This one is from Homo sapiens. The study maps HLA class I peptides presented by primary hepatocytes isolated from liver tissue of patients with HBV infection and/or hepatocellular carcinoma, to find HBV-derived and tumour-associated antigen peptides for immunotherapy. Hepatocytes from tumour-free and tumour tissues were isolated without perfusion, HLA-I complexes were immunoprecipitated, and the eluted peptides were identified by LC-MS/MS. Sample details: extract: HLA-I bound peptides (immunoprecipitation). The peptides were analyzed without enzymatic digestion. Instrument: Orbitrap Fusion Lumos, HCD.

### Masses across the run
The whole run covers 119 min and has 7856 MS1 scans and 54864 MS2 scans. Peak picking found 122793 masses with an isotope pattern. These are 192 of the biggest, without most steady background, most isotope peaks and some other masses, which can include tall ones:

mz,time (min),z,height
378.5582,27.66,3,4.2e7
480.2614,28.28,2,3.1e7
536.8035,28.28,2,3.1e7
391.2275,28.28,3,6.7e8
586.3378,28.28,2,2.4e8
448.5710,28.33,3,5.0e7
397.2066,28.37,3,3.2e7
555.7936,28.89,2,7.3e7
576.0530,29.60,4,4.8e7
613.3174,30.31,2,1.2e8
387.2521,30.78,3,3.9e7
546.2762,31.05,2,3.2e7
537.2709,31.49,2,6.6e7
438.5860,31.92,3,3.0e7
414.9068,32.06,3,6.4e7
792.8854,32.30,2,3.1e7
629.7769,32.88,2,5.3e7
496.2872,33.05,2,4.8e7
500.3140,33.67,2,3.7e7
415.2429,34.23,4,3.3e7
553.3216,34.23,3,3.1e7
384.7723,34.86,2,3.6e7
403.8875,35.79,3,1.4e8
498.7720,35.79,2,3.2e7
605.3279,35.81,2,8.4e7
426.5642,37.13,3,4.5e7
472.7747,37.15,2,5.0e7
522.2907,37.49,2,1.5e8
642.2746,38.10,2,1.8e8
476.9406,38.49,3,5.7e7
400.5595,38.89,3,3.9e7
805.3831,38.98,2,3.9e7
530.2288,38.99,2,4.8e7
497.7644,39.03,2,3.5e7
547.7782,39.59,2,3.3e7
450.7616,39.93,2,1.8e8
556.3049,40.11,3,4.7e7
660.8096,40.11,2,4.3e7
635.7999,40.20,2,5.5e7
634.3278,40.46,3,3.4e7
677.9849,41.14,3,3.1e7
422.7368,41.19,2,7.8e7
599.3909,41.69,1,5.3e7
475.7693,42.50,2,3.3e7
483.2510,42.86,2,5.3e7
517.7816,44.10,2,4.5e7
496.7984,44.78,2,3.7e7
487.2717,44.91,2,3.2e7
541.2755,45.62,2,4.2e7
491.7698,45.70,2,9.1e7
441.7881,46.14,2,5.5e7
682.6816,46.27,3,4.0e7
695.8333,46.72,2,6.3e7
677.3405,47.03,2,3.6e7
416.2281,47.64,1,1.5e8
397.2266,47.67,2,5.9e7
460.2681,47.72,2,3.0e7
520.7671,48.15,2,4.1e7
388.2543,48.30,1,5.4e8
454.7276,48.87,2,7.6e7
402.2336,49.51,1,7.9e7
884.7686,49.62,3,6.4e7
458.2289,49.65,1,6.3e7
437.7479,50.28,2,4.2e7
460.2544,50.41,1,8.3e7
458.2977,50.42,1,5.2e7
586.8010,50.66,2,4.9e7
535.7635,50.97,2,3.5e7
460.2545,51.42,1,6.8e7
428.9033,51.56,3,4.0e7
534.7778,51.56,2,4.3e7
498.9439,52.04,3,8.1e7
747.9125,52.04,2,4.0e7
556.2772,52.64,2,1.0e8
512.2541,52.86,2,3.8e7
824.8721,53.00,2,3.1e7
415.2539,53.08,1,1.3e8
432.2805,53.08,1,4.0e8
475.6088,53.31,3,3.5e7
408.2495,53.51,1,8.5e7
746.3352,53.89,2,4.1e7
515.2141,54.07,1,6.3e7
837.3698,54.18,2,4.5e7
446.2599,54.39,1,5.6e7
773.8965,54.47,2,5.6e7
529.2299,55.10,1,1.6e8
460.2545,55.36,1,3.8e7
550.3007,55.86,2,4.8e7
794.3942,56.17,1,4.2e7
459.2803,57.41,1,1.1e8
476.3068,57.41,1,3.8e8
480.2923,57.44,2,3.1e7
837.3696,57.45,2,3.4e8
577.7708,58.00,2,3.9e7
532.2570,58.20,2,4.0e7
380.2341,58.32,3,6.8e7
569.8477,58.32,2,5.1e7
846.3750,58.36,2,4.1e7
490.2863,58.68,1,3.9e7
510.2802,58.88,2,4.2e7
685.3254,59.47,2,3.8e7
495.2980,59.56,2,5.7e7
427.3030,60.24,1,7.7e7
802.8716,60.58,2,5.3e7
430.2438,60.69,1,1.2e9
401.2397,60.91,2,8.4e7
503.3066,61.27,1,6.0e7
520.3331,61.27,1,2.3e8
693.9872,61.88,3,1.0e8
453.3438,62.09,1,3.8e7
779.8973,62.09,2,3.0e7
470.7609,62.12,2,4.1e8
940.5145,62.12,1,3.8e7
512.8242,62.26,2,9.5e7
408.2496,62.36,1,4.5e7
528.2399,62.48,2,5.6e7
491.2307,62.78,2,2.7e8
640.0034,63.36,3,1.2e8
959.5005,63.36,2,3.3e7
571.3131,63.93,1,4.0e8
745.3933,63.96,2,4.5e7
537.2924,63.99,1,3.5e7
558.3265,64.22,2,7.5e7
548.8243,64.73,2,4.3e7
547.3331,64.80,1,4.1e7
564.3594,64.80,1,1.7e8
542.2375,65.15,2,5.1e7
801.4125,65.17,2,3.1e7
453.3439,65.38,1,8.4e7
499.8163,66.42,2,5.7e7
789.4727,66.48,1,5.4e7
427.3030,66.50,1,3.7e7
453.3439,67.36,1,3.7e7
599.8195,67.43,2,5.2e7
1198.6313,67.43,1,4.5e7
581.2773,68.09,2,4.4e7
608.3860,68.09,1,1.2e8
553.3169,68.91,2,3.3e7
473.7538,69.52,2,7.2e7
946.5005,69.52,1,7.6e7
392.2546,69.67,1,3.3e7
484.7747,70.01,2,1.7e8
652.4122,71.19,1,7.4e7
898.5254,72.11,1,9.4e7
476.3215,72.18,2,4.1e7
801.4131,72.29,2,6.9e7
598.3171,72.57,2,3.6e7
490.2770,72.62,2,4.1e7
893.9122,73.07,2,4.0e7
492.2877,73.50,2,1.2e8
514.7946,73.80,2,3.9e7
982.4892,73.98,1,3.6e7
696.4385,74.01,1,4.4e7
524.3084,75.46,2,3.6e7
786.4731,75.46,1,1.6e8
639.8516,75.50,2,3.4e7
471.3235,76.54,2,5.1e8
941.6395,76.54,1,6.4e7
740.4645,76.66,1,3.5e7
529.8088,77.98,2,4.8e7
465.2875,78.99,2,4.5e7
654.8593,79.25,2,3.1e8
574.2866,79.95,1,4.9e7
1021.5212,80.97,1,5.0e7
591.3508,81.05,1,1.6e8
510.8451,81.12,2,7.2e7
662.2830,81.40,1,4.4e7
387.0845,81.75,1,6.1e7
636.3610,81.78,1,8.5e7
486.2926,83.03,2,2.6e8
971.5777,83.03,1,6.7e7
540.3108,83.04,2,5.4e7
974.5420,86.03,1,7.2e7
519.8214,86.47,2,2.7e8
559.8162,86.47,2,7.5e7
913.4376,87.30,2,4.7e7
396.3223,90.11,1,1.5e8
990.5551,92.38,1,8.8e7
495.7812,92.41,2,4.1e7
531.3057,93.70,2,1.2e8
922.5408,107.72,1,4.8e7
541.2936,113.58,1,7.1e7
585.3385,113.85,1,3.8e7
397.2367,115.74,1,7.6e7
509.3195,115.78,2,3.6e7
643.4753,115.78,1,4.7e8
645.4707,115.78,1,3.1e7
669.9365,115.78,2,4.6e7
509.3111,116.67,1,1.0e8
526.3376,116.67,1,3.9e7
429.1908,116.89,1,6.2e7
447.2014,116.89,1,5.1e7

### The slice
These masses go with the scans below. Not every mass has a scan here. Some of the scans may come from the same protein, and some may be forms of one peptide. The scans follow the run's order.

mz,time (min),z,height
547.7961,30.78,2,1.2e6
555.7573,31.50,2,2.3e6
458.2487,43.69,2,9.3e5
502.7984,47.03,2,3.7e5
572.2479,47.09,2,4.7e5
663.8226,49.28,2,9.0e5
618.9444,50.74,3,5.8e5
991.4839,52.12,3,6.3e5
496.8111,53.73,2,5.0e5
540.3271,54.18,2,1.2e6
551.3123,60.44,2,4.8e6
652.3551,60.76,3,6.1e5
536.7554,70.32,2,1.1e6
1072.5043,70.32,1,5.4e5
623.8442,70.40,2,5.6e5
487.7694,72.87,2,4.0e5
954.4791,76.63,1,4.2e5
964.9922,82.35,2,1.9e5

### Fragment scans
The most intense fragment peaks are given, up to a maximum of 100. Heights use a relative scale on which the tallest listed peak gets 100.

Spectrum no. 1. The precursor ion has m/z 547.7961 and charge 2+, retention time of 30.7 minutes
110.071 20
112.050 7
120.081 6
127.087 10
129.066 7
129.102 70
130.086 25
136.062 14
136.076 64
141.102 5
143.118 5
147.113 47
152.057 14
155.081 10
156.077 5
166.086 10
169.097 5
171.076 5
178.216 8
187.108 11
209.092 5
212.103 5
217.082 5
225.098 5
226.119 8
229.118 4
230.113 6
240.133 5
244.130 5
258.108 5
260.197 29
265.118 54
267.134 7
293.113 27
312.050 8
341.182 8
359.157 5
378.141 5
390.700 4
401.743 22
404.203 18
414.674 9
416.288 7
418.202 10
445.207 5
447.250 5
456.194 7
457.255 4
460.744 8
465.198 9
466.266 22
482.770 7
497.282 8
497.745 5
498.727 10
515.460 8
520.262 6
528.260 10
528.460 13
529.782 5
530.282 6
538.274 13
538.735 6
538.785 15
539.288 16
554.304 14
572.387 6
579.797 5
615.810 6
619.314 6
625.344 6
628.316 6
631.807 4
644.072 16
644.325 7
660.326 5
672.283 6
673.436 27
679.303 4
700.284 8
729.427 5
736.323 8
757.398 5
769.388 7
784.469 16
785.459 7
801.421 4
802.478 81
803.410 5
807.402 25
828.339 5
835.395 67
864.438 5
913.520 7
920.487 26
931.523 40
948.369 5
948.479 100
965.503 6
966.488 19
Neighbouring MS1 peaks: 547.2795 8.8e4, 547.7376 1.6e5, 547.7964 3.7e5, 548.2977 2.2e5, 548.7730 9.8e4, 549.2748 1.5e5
Marked peaks:
129.102,y1-H2O
130.086,y1-NH3
136.076,Imm-Y
147.113,y1
260.197,y2
265.118,a2
293.113,b2
401.743,y7++
416.288,y4
418.202,b7++
457.255,y8-H2O++
466.266,y8++
538.785,precursor-H2O++
539.288,precursor-NH3++
572.387,y5
673.436,y6
679.303,b5
736.323,b6
784.469,y7-H2O
785.459,y7-NH3
802.478,y7
807.402,a7
835.395,b7
920.487,a8
931.523,y8
948.479,b8
Best match: YEETRGVLK
P(correct): 0.99
From: Histone H4 (H4C1, P62805)

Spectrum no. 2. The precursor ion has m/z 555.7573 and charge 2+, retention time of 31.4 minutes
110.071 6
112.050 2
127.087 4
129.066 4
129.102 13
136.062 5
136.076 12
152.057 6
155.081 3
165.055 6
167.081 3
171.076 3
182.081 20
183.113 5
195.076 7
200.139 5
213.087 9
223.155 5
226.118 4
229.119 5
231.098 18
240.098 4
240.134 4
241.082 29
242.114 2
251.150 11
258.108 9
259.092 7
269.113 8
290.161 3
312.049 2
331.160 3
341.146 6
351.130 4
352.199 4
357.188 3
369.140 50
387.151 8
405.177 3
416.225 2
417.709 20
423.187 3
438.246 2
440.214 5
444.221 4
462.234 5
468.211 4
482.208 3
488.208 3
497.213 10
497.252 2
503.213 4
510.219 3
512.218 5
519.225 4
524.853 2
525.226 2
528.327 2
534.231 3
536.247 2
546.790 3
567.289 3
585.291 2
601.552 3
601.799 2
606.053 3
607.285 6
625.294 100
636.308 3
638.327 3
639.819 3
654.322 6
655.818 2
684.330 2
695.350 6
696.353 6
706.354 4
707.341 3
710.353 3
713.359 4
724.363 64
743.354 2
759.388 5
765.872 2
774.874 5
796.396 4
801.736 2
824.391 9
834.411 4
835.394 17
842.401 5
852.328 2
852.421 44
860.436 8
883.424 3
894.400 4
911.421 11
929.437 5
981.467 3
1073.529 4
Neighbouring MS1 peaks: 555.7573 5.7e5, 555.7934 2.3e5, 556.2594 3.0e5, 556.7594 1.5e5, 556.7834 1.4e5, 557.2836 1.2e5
Marked peaks:
136.076,Imm-Y
182.081,y1
231.098,a2
240.098,internal EQ-H2O
241.082,b2-H2O
258.108,internal EQ
259.092,b2
269.113,y2
357.188,internal ARE
369.140,b3-H2O
387.151,b3
417.709,y7-H2O++
444.221,internal ARES
468.211,b4-H2O
536.247,y4-H2O
607.285,y5-H2O
625.294,y5
695.350,b6-H2O
706.354,y6-H2O
707.341,y6-NH3
713.359,b6
724.363,y6
824.391,b7-H2O
834.411,y7-H2O
835.394,y7-NH3
842.401,b7
852.421,y7
911.421,b8-H2O
929.437,b8
981.467,y8
Best match: EEQVARESY
P(correct): 0.99
From: OTU domain-containing protein 5 (OTUD5, Q96G74)

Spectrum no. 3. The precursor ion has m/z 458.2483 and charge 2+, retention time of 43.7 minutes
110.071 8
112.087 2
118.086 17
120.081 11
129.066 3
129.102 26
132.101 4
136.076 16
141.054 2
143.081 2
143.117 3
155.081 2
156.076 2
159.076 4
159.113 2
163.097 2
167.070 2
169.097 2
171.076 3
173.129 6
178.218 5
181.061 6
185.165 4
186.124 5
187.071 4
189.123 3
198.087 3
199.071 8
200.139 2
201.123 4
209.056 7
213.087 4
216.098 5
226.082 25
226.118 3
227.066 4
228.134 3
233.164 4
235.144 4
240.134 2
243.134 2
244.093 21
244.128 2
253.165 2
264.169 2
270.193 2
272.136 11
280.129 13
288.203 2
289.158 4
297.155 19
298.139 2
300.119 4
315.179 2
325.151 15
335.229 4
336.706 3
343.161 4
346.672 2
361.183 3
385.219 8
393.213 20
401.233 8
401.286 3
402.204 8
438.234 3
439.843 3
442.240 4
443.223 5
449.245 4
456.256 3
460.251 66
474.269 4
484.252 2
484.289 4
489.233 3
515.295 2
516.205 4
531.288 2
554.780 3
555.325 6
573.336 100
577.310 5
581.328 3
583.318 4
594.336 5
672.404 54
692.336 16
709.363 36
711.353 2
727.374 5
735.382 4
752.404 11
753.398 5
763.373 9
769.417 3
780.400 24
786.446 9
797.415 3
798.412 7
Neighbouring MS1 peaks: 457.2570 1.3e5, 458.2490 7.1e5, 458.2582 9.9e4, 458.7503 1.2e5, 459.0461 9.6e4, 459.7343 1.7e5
Marked peaks:
112.087,Imm-R-NH3
118.086,y1
159.076,internal DA-CO
187.071,internal DA
189.123,y2
216.098,a2
226.082,b2-H2O
227.066,b2-NH3
244.093,b2
270.193,internal IR
272.136,internal RD
325.151,b3-H2O
336.706,y6++
343.161,b3
385.219,internal IRD
438.234,b4-H2O
442.240,y4-H2O
443.223,y4-NH3
449.245,precursor-H2O++
456.256,internal IRDA
460.251,y4
484.289,internal VIRD
555.325,y5-H2O
573.336,y5
594.336,b5-H2O
672.404,y6
709.363,b6-H2O
727.374,b6
769.417,y7-NH3
780.400,b7-H2O
786.446,y7
798.412,b7
Best match: ENVIRDAV
P(correct): 0.99
From: Histone H4 (H4C1, P62805)

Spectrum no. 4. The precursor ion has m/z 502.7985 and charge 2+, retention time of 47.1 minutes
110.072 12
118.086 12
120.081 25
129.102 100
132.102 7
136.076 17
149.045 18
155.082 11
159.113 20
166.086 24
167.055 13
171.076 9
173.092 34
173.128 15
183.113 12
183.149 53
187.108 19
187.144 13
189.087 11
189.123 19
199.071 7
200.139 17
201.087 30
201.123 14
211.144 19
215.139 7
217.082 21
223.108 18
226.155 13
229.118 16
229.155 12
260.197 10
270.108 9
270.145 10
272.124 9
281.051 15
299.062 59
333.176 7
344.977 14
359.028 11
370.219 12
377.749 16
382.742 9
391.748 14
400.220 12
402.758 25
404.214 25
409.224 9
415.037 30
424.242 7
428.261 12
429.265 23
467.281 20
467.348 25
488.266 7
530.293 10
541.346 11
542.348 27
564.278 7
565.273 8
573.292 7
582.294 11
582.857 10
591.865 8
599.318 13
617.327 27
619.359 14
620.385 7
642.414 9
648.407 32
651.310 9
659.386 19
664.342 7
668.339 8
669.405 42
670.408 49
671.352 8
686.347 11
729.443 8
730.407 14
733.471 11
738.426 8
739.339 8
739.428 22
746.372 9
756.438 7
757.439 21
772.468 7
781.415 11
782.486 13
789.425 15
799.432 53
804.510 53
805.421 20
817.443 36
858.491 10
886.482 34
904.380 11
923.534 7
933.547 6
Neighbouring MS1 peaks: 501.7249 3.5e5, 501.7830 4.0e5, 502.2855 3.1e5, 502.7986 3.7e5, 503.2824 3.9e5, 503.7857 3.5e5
Marked peaks:
120.081,Imm-F
166.086,y1
173.092,a2
201.087,b2
223.108,y2
272.124,b3
382.742,b7-H2O++
391.748,b7++
402.758,y7++
467.281,y8++
620.385,y5
669.405,b6
733.471,y6
782.486,b7
804.510,y7
933.547,y8
Best match: AEAIRKIGF
P(correct): 0.99
From: Peroxisomal N(1)-acetyl-spermine/spermidine oxidase (PAOX, Q6QHF9)

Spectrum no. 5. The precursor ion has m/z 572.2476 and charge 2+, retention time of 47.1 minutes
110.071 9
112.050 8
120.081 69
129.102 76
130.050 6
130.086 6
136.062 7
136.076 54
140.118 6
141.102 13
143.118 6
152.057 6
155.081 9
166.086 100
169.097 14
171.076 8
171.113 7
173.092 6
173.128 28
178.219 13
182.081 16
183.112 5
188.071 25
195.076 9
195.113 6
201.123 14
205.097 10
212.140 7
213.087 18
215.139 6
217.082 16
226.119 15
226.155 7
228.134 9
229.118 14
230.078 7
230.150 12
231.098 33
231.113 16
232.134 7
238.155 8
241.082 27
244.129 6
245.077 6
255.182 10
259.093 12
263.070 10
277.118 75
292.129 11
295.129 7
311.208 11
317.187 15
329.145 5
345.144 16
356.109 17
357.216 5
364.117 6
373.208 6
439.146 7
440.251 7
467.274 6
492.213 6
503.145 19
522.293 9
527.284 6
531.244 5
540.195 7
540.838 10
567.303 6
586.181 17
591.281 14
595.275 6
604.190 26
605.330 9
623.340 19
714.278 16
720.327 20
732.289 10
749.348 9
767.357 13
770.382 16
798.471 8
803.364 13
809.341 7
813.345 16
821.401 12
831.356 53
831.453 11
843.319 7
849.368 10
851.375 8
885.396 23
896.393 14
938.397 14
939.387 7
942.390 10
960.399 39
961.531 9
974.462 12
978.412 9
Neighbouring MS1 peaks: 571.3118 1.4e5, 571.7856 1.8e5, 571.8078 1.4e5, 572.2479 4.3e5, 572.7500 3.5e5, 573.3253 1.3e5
Marked peaks:
120.081,Imm-F
166.086,y1
231.098,a2
241.082,b2-H2O
259.093,b2
277.118,y2-H2O
295.129,y2
356.109,b3-H2O
357.216,internal KVE
364.117,internal DM[+15.9949]T
492.213,internal DM[+15.9949]TK
503.145,b4-H2O
522.293,y4
604.190,b5-H2O
605.330,y5-H2O
623.340,y5
732.289,b6-H2O
770.382,y6
821.401,y7-CH4SO
831.356,b7-H2O
849.368,b7
885.396,y7
960.399,b8-H2O
978.412,b8
Best match: EEDM[+15.9949]TKVEF
P(correct): 0.99
From: Eukaryotic initiation factor 4A-III (EIF4A3, P38919)

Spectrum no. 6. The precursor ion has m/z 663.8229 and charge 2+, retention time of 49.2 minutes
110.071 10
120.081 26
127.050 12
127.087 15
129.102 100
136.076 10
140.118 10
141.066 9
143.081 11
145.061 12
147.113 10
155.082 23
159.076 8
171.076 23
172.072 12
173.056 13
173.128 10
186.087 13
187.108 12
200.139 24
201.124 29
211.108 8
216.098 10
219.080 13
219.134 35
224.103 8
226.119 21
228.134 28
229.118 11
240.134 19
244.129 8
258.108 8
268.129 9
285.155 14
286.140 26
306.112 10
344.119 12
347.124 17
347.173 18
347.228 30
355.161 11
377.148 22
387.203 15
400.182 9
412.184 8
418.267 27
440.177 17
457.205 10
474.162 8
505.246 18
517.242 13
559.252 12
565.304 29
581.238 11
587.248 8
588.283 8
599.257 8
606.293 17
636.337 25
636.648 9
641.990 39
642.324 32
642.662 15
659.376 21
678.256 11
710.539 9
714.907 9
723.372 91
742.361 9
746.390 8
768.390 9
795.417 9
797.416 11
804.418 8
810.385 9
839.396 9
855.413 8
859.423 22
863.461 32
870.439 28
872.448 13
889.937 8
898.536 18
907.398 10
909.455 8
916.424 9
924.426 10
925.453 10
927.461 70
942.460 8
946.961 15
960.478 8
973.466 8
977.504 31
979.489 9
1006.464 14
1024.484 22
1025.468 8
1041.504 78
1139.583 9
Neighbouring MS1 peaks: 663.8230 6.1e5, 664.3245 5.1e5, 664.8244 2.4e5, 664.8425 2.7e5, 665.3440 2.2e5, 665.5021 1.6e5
Marked peaks:
120.081,Imm-F
145.061,a2
173.056,b2
201.124,y2-H2O
219.134,y2
268.129,b3-H2O
285.155,internal ING
286.140,b3
306.112,internal SAM[+15.9949]
347.173,internal M[+15.9949]AK
347.228,y3
377.148,internal SAM[+15.9949]A
400.182,b4
418.267,y4
440.177,b5-NH3
457.205,b5
565.304,y5
587.248,b6-NH3
636.337,y6
659.376,y7-CH4SO
723.372,y7
863.461,y9-CH4SO
870.439,y8
909.455,y9-H2O
927.461,y9
977.504,y10-CH4SO
1024.484,y10-NH3
1041.504,y10
Best match: GDINGFSAM[+15.9949]AKTV
P(correct): 0.99
From: Alpha-aminoadipic semialdehyde synthase, mitochondrial (AASS, Q9UDR5)

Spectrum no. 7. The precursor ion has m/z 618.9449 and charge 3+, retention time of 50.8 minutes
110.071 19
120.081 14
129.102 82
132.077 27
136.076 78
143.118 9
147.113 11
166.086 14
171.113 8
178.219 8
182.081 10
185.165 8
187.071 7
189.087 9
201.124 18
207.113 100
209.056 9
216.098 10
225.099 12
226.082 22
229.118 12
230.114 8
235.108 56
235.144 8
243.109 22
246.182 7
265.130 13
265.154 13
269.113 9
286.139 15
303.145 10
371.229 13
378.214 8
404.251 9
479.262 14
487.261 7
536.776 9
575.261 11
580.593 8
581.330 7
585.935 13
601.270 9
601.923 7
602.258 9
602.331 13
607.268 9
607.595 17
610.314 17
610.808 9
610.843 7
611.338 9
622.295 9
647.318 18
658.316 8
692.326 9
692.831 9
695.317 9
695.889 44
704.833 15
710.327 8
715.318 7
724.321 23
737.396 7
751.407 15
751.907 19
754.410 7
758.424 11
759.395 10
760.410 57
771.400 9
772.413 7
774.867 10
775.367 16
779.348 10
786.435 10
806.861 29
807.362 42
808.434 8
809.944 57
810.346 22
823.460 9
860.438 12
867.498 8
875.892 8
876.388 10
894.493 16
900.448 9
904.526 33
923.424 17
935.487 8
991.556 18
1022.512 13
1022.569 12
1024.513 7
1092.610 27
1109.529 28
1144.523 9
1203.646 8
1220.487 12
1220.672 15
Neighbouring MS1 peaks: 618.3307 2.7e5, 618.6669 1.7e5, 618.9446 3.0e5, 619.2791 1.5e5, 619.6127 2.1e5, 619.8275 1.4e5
Marked peaks:
120.081,Imm-F
166.086,y1
225.099,b2-H2O
226.082,b2-NH3
243.109,b2
265.154,y2
647.318,y10++
704.833,y11++
774.867,y13-CH4SO++
775.367,y13-CH4SO++ isotope
806.861,y13++
807.362,y13++ isotope
Best match: NQGM[+15.9949]DEELERDEKVF
P(correct): 0.90
From: Pyruvate dehydrogenase E1 component subunit beta, mitochondrial (PDHB, P11177)
Likely co-fragmented peptide: KSVIDYQTHF (2+, m/z 619.32): y2 303.145, y5 695.317, y6 810.346, y7 923.424, b8 935.487, y9 1109.529

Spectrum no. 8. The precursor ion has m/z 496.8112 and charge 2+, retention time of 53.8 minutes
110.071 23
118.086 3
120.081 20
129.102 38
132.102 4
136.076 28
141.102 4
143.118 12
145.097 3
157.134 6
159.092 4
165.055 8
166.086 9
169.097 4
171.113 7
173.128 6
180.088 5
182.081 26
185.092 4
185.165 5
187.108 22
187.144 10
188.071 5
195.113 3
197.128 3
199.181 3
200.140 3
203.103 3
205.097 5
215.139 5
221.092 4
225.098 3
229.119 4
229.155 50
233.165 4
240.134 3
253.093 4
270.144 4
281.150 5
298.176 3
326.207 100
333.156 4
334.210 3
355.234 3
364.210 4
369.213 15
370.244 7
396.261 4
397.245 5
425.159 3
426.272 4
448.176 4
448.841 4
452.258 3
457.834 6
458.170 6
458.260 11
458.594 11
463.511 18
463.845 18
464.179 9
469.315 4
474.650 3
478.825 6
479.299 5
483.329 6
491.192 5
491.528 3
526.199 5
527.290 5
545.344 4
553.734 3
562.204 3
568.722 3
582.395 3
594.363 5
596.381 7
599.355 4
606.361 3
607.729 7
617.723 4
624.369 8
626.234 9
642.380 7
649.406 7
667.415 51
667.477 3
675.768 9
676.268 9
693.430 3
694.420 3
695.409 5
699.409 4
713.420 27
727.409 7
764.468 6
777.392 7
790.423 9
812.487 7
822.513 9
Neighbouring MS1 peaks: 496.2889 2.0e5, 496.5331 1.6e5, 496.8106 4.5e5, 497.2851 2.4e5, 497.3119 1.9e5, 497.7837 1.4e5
Marked peaks:
132.102,y1
143.118,a2
171.113,b2
229.155,y2
298.176,internal PTV
326.207,y3
334.210,b7++
369.213,internal PTVA
396.261,b4
397.245,y4
426.272,internal VKPT
479.299,b5-H2O
596.381,b6
649.406,b7-H2O
667.415,b7
694.420,y7
764.468,b8
822.513,y8
Best match: AVKPTVAPPL
P(correct): 0.99
From: Dihydrolipoyllysine-residue succinyltransferase component of 2-oxoglutarate dehydrogenase complex, mitochondrial (DLST, P36957)

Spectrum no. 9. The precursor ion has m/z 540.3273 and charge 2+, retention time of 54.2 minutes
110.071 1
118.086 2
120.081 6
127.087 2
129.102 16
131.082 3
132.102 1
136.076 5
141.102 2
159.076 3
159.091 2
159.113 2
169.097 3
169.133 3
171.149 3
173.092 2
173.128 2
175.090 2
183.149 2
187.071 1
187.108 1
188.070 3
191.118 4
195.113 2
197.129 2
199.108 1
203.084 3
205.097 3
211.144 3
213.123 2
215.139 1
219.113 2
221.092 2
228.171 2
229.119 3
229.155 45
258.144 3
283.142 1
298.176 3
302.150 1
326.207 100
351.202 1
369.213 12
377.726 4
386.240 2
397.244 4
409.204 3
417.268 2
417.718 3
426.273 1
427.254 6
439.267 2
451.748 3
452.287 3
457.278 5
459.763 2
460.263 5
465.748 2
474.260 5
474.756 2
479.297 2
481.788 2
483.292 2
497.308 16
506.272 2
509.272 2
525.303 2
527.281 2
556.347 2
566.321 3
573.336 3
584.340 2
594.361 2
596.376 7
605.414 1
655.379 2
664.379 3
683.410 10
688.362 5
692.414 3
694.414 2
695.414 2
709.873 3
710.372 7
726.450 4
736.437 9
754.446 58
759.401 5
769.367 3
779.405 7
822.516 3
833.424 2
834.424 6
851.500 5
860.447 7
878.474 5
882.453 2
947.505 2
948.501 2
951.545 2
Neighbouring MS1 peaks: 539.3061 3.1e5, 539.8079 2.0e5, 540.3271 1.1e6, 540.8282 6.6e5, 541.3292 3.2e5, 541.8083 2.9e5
Against scan 8, this peptide measures about 87.03 Da heavier. The peaks in common include that scan's y1, y2, y3, y4 and y7. Shifted by that mass, divided by the ion's charge: scan 8's b2 to 258.144 (b3 here), b4 to 483.292 (b5 here), b6 to 683.410 (b7 here), b7 to 754.446 (b8 here), b7++ to 377.726 (b8++ here).
Marked peaks:
131.082,a2
132.102,y1
141.102,internal AP-CO
159.076,b2
169.097,internal AP
195.113,internal PP
199.108,internal PT
211.144,y2-H2O
228.171,internal VK
229.155,y2
258.144,b3
298.176,internal PTV
326.207,y3
369.213,b4-NH3
377.726,b8++
386.240,b4
397.244,y4
426.273,internal VKPT
452.287,y9-H2O++
483.292,b5
556.347,a6
584.340,b6
683.410,b7
694.414,y7
726.450,a8
736.437,b8-H2O
754.446,b8
851.500,b9
Best match: SAVKPTVAPPL
P(correct): 0.99
From: Dihydrolipoyllysine-residue succinyltransferase component of 2-oxoglutarate dehydrogenase complex, mitochondrial (DLST, P36957)

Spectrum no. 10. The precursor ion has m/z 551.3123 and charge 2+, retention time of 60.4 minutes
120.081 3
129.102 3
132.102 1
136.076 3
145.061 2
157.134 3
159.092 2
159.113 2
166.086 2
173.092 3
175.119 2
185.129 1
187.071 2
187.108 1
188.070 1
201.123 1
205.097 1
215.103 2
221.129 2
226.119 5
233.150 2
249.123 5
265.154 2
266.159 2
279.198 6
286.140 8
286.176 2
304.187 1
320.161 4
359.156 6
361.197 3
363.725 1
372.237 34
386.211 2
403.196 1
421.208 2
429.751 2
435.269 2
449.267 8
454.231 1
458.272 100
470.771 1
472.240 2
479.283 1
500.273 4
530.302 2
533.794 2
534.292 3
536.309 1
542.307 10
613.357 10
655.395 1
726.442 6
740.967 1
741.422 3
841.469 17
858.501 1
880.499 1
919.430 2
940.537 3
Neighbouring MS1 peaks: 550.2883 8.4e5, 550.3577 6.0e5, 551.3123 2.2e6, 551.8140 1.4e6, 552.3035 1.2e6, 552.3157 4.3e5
Marked peaks:
145.061,b2
159.092,Imm-W
159.113,internal SV-CO
187.108,internal SV
205.097,y1
215.103,internal VD
226.119,b3-H2O
359.156,b4
361.197,y2
363.725,y5-NH3++
372.237,y5++
429.751,y6++
449.267,b8++
454.231,b5-H2O
470.771,y7-NH3++
472.240,b5
479.283,y7++
500.273,y3-NH3
542.307,precursor-H2O++
613.357,y4-NH3
726.442,y5-NH3
741.422,b7
841.469,y6-NH3
858.501,y6
880.499,b8-NH3
940.537,y7-NH3
Best match: GSVDILRRW
P(correct): 0.99
From: Protein-glutamine gamma-glutamyltransferase 2 (TGM2, P21980)

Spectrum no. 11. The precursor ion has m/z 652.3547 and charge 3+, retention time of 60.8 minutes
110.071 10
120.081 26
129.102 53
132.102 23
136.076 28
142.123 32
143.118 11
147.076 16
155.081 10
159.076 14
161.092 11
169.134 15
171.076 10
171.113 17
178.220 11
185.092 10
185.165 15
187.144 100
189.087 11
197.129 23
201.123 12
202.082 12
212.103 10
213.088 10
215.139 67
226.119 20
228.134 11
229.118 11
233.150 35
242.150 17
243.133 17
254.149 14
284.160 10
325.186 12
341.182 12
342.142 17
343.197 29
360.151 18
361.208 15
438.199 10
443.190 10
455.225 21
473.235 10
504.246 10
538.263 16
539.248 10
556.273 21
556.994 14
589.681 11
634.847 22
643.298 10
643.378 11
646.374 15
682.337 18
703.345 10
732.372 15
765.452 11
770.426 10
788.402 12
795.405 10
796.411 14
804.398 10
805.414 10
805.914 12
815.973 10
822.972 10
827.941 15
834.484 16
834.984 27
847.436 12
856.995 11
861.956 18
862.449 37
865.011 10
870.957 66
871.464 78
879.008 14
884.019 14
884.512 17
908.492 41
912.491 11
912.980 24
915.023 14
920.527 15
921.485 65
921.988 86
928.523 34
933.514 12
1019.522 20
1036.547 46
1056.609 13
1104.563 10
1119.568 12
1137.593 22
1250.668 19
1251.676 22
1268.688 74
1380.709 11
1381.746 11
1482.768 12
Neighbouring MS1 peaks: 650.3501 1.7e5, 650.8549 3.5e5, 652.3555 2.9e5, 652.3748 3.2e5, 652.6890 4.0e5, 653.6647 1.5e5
Marked peaks:
132.102,y1
136.076,Imm-Y
159.076,internal GT
161.092,internal TS-CO
171.076,internal TS-H2O
185.092,internal PD-CO
187.144,a2
189.087,internal TS
197.129,b2-H2O
202.082,internal SN
213.088,internal PD
215.139,b2
233.150,y2
242.150,internal IQ
284.160,b3-H2O
341.182,internal PDK
343.197,y3-H2O
360.151,internal TSNG
361.208,y3
455.225,b5-H2O
473.235,b5
504.246,internal PDKY
556.273,b6-H2O
634.847,y10++
765.452,y6
770.426,y13++
795.405,internal PDKYKY
861.956,b15++
862.449,y15-NH3++
870.957,y15++
871.464,y15++ isotope
912.980,y16-NH3++
921.485,y16++
921.988,y16++ isotope
1056.609,y8
1250.668,y10-H2O
1251.676,y10-H2O isotope
1268.688,y10
Best match: ITSNGTLPDKYKYIQTL
P(correct): 0.99
From: Alpha-aminoadipic semialdehyde synthase, mitochondrial (AASS, Q9UDR5)

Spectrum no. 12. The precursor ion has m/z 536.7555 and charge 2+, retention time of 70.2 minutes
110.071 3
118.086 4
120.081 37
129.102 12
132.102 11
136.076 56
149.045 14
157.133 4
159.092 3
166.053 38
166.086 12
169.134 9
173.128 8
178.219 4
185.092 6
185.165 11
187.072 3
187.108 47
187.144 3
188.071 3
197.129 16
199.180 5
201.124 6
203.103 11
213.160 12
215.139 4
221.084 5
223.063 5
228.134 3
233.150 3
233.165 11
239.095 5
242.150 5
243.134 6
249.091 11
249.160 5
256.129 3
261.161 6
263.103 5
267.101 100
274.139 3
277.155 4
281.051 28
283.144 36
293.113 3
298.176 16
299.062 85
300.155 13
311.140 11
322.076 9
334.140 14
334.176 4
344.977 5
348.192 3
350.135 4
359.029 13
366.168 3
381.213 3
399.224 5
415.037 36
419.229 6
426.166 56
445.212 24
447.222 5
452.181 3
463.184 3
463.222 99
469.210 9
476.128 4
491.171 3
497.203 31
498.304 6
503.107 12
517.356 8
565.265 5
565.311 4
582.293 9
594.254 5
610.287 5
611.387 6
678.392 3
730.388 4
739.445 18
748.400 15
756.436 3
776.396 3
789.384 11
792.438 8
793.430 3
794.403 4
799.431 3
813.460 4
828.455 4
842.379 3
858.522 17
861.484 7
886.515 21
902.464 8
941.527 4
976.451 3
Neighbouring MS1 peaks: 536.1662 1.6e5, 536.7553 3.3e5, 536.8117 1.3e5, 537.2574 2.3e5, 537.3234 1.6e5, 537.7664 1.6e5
Marked peaks:
120.081,Imm-F
136.076,Imm-Y
166.053,y1
169.134,internal PV-CO
173.128,internal VT-CO
187.072,internal DA
197.129,internal PV
201.124,internal VT
203.103,y2-CH4SO
249.091,y2-H2O
263.103,internal FD
267.101,y2
283.144,a2
298.176,internal PVT
300.155,internal DAI
311.140,b2
334.140,internal FDA
366.168,y3
399.224,y4-CH4SO
426.166,b3
445.212,y4-H2O
447.222,internal FDAI
463.222,y4
469.210,a4
497.203,b4
582.293,a5
610.287,b5
Best match: YFDAIPVTM[+15.9949]
P(correct): 0.99
From: Lysophosphatidylcholine acyltransferase 1 (LPCAT1, Q8NF37)

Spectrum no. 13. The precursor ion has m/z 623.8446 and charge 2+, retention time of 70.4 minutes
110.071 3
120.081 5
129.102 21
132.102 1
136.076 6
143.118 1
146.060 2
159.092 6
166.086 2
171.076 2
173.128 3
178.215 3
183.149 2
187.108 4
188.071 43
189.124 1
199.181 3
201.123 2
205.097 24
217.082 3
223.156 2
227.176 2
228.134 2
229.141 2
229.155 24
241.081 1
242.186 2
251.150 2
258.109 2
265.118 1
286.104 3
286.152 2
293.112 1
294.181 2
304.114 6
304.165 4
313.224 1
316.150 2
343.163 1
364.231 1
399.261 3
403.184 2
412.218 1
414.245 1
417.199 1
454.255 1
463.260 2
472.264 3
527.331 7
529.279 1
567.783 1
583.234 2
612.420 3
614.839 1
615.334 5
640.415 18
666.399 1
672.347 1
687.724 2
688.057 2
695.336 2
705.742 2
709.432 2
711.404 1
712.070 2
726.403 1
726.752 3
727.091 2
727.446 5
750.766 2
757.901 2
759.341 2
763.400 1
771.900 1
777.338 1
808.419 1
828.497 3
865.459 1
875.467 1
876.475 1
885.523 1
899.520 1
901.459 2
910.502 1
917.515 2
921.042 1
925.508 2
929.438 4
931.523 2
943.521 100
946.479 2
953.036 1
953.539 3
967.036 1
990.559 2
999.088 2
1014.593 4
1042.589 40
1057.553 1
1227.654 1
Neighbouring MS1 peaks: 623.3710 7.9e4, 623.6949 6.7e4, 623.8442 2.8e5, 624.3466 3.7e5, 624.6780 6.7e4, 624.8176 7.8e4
Marked peaks:
159.092,Imm-W
173.128,internal IS-CO
199.181,internal LI-CO
201.123,internal IS
205.097,y1
217.082,internal TD
227.176,internal LI
286.104,internal STD-H2O
304.114,internal STD
304.165,y2
316.150,internal TDV
364.231,b7++
403.184,internal STDV
414.245,b4
417.199,internal ISTD
463.260,b9-H2O++
472.264,b9++
527.331,b5
612.420,a6
614.839,precursor-H2O++
615.334,precursor-NH3++
640.415,b6
709.432,b7-H2O
727.446,b7
828.497,b8
925.508,b9-H2O
943.521,b9
1014.593,a10
1042.589,b10
Best match: ASRVLISTDVW
P(correct): 0.99
From: Eukaryotic initiation factor 4A-III (EIF4A3, P38919)

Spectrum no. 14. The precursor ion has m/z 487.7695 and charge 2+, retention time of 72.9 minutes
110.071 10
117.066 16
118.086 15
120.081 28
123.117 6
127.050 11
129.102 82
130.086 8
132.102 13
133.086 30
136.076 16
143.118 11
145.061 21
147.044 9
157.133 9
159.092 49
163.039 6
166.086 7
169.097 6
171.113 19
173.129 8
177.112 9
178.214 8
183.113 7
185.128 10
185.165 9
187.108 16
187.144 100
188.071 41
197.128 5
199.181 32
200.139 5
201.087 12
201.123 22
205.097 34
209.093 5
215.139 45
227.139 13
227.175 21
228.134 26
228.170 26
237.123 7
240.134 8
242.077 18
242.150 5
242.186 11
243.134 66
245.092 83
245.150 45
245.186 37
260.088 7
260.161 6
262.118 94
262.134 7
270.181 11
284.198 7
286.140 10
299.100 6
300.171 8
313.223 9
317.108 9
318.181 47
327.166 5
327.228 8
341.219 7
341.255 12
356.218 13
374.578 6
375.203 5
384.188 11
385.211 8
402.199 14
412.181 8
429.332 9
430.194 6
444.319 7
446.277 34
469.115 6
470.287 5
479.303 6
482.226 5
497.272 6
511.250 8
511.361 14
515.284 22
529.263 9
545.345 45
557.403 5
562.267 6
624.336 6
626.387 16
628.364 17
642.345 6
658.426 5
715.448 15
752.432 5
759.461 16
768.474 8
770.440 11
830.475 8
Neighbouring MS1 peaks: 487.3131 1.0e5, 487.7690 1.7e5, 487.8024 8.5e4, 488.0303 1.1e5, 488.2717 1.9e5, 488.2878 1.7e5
Marked peaks:
117.066,a2
127.050,b2-H2O
145.061,b2
159.092,Imm-W
205.097,y1
242.077,b3-H2O
260.088,b3
270.181,internal GLV
286.140,internal DGL
299.100,b4-H2O
300.171,y2-H2O
317.108,b4
318.181,y2
341.255,internal LVK
385.211,internal DGLV
402.199,a5
412.181,b5-H2O
430.194,b5
446.277,y3
511.250,b6-H2O
529.263,b6
545.345,y4
658.426,y5
715.448,y6
752.432,b8-H2O
770.440,b8
830.475,y7
Best match: GSDGLVKLW
P(correct): 0.99
From: Transducin beta-like protein 3 (TBL3, Q12788)

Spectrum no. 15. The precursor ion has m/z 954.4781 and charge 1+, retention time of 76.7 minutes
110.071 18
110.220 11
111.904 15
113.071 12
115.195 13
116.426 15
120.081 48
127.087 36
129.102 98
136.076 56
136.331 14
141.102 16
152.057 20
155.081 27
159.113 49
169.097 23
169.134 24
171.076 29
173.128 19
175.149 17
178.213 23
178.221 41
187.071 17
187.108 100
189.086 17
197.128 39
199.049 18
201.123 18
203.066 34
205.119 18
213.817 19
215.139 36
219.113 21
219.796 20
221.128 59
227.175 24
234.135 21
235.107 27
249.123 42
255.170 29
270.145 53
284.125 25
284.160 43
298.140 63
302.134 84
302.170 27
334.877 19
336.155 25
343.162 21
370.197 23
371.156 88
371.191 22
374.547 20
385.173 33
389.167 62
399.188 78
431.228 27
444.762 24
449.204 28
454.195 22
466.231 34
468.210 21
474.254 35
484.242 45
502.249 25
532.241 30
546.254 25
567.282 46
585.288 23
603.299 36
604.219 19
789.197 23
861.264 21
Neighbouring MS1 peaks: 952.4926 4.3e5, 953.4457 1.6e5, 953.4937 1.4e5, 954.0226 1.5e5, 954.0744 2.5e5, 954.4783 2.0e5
Marked peaks:
120.081,Imm-F
159.113,a2
187.108,b2
205.119,y2
284.160,internal SLT-H2O
302.134,b3
302.170,internal SLT
336.155,internal TFS
371.156,b4-H2O
389.167,b4
474.254,a5
484.242,b5-H2O
502.249,b5
585.288,b6-H2O
603.299,b6
Best match: SVDSLTFSV
P(correct): 0.99
From: Protein-glutamine gamma-glutamyltransferase 2 (TGM2, P21980)

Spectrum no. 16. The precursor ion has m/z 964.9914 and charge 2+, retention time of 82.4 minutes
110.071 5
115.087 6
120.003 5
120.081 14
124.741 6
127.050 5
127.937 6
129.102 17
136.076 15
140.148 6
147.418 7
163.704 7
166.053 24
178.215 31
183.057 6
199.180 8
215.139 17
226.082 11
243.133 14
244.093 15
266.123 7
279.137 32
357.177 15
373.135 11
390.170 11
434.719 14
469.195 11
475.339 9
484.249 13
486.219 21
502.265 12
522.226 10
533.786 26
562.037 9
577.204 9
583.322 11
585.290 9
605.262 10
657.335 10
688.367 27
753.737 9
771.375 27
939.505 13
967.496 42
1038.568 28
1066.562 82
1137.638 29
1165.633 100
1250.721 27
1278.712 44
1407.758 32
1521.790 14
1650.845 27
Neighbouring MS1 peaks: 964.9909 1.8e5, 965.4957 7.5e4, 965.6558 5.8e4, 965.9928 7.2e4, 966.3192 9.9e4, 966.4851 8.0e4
Marked peaks:
166.053,y1
215.139,y2-CH4SO
226.082,internal EN-H2O
243.133,internal LE
244.093,internal EN
279.137,y2
357.177,internal LEN
373.135,internal ENE
390.170,y3-H2O
434.719,b8++
484.249,b9++
486.219,internal LENE
522.226,y4
533.786,b10++
583.322,b11++
657.335,b6
771.375,b7
939.505,a9
967.496,b9
1038.568,a10
1066.562,b10
1137.638,a11
1165.633,b11
1250.721,a12
1278.712,b12
1407.758,b13
1521.790,b14
1650.845,b15
Best match: SAIRDNNPVVVLENELM[+15.9949]
P(correct): 0.99
From: Pyruvate dehydrogenase E1 component subunit beta, mitochondrial (PDHB, P11177)

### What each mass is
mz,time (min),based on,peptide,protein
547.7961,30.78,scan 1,YEETRGVLK,H4C1
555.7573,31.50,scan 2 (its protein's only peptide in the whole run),EEQVARESY,OTUD5 (rests on one peptide)
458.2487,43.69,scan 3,ENVIRDAV,H4C1
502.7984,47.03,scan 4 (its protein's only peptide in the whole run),AEAIRKIGF,PAOX (rests on one peptide)
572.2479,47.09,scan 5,EEDM[+15.9949]TKVEF,EIF4A3
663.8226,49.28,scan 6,GDINGFSAM[+15.9949]AKTV,AASS
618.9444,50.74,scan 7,NQGM[+15.9949]DEELERDEKVF,PDHB
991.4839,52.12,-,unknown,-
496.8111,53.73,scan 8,AVKPTVAPPL,DLST
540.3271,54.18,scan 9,SAVKPTVAPPL,DLST
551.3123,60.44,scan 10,GSVDILRRW,TGM2
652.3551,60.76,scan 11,ITSNGTLPDKYKYIQTL,AASS
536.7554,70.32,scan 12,YFDAIPVTM[+15.9949],LPCAT1
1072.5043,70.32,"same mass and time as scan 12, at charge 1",YFDAIPVTM[+15.9949],LPCAT1
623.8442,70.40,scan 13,ASRVLISTDVW,EIF4A3
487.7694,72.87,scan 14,GSDGLVKLW,TBL3
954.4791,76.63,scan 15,SVDSLTFSV,TGM2
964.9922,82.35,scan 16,SAIRDNNPVVVLENELM[+15.9949],PDHB

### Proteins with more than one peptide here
- Scans 1 and 3: 2 peptides of Histone H4 (H4C1, P62805). These scans cover residues 52-60 and 64-71 of its 103 residues.
- Scans 5 and 13: 2 peptides of Eukaryotic initiation factor 4A-III (EIF4A3, P38919). These scans cover residues 20-28 and 327-337 of its 411 residues.
- Scans 6 and 11: 2 peptides of Alpha-aminoadipic semialdehyde synthase, mitochondrial (AASS, Q9UDR5). These scans cover residues 449-465 and 862-874 of its 926 residues.
- Scans 7 and 16: 2 peptides of Pyruvate dehydrogenase E1 component subunit beta, mitochondrial (PDHB, P11177). These scans cover residues 40-54 and 189-205 of its 359 residues.
- Scans 8 and 9: 2 peptides of Dihydrolipoyllysine-residue succinyltransferase component of 2-oxoglutarate dehydrogenase complex, mitochondrial (DLST, P36957). These scans cover residues 200-210 of its 453 residues.
- Scans 10 and 15: 2 peptides of Protein-glutamine gamma-glutamyltransferase 2 (TGM2, P21980). These scans cover residues 53-61 and 256-264 of its 687 residues.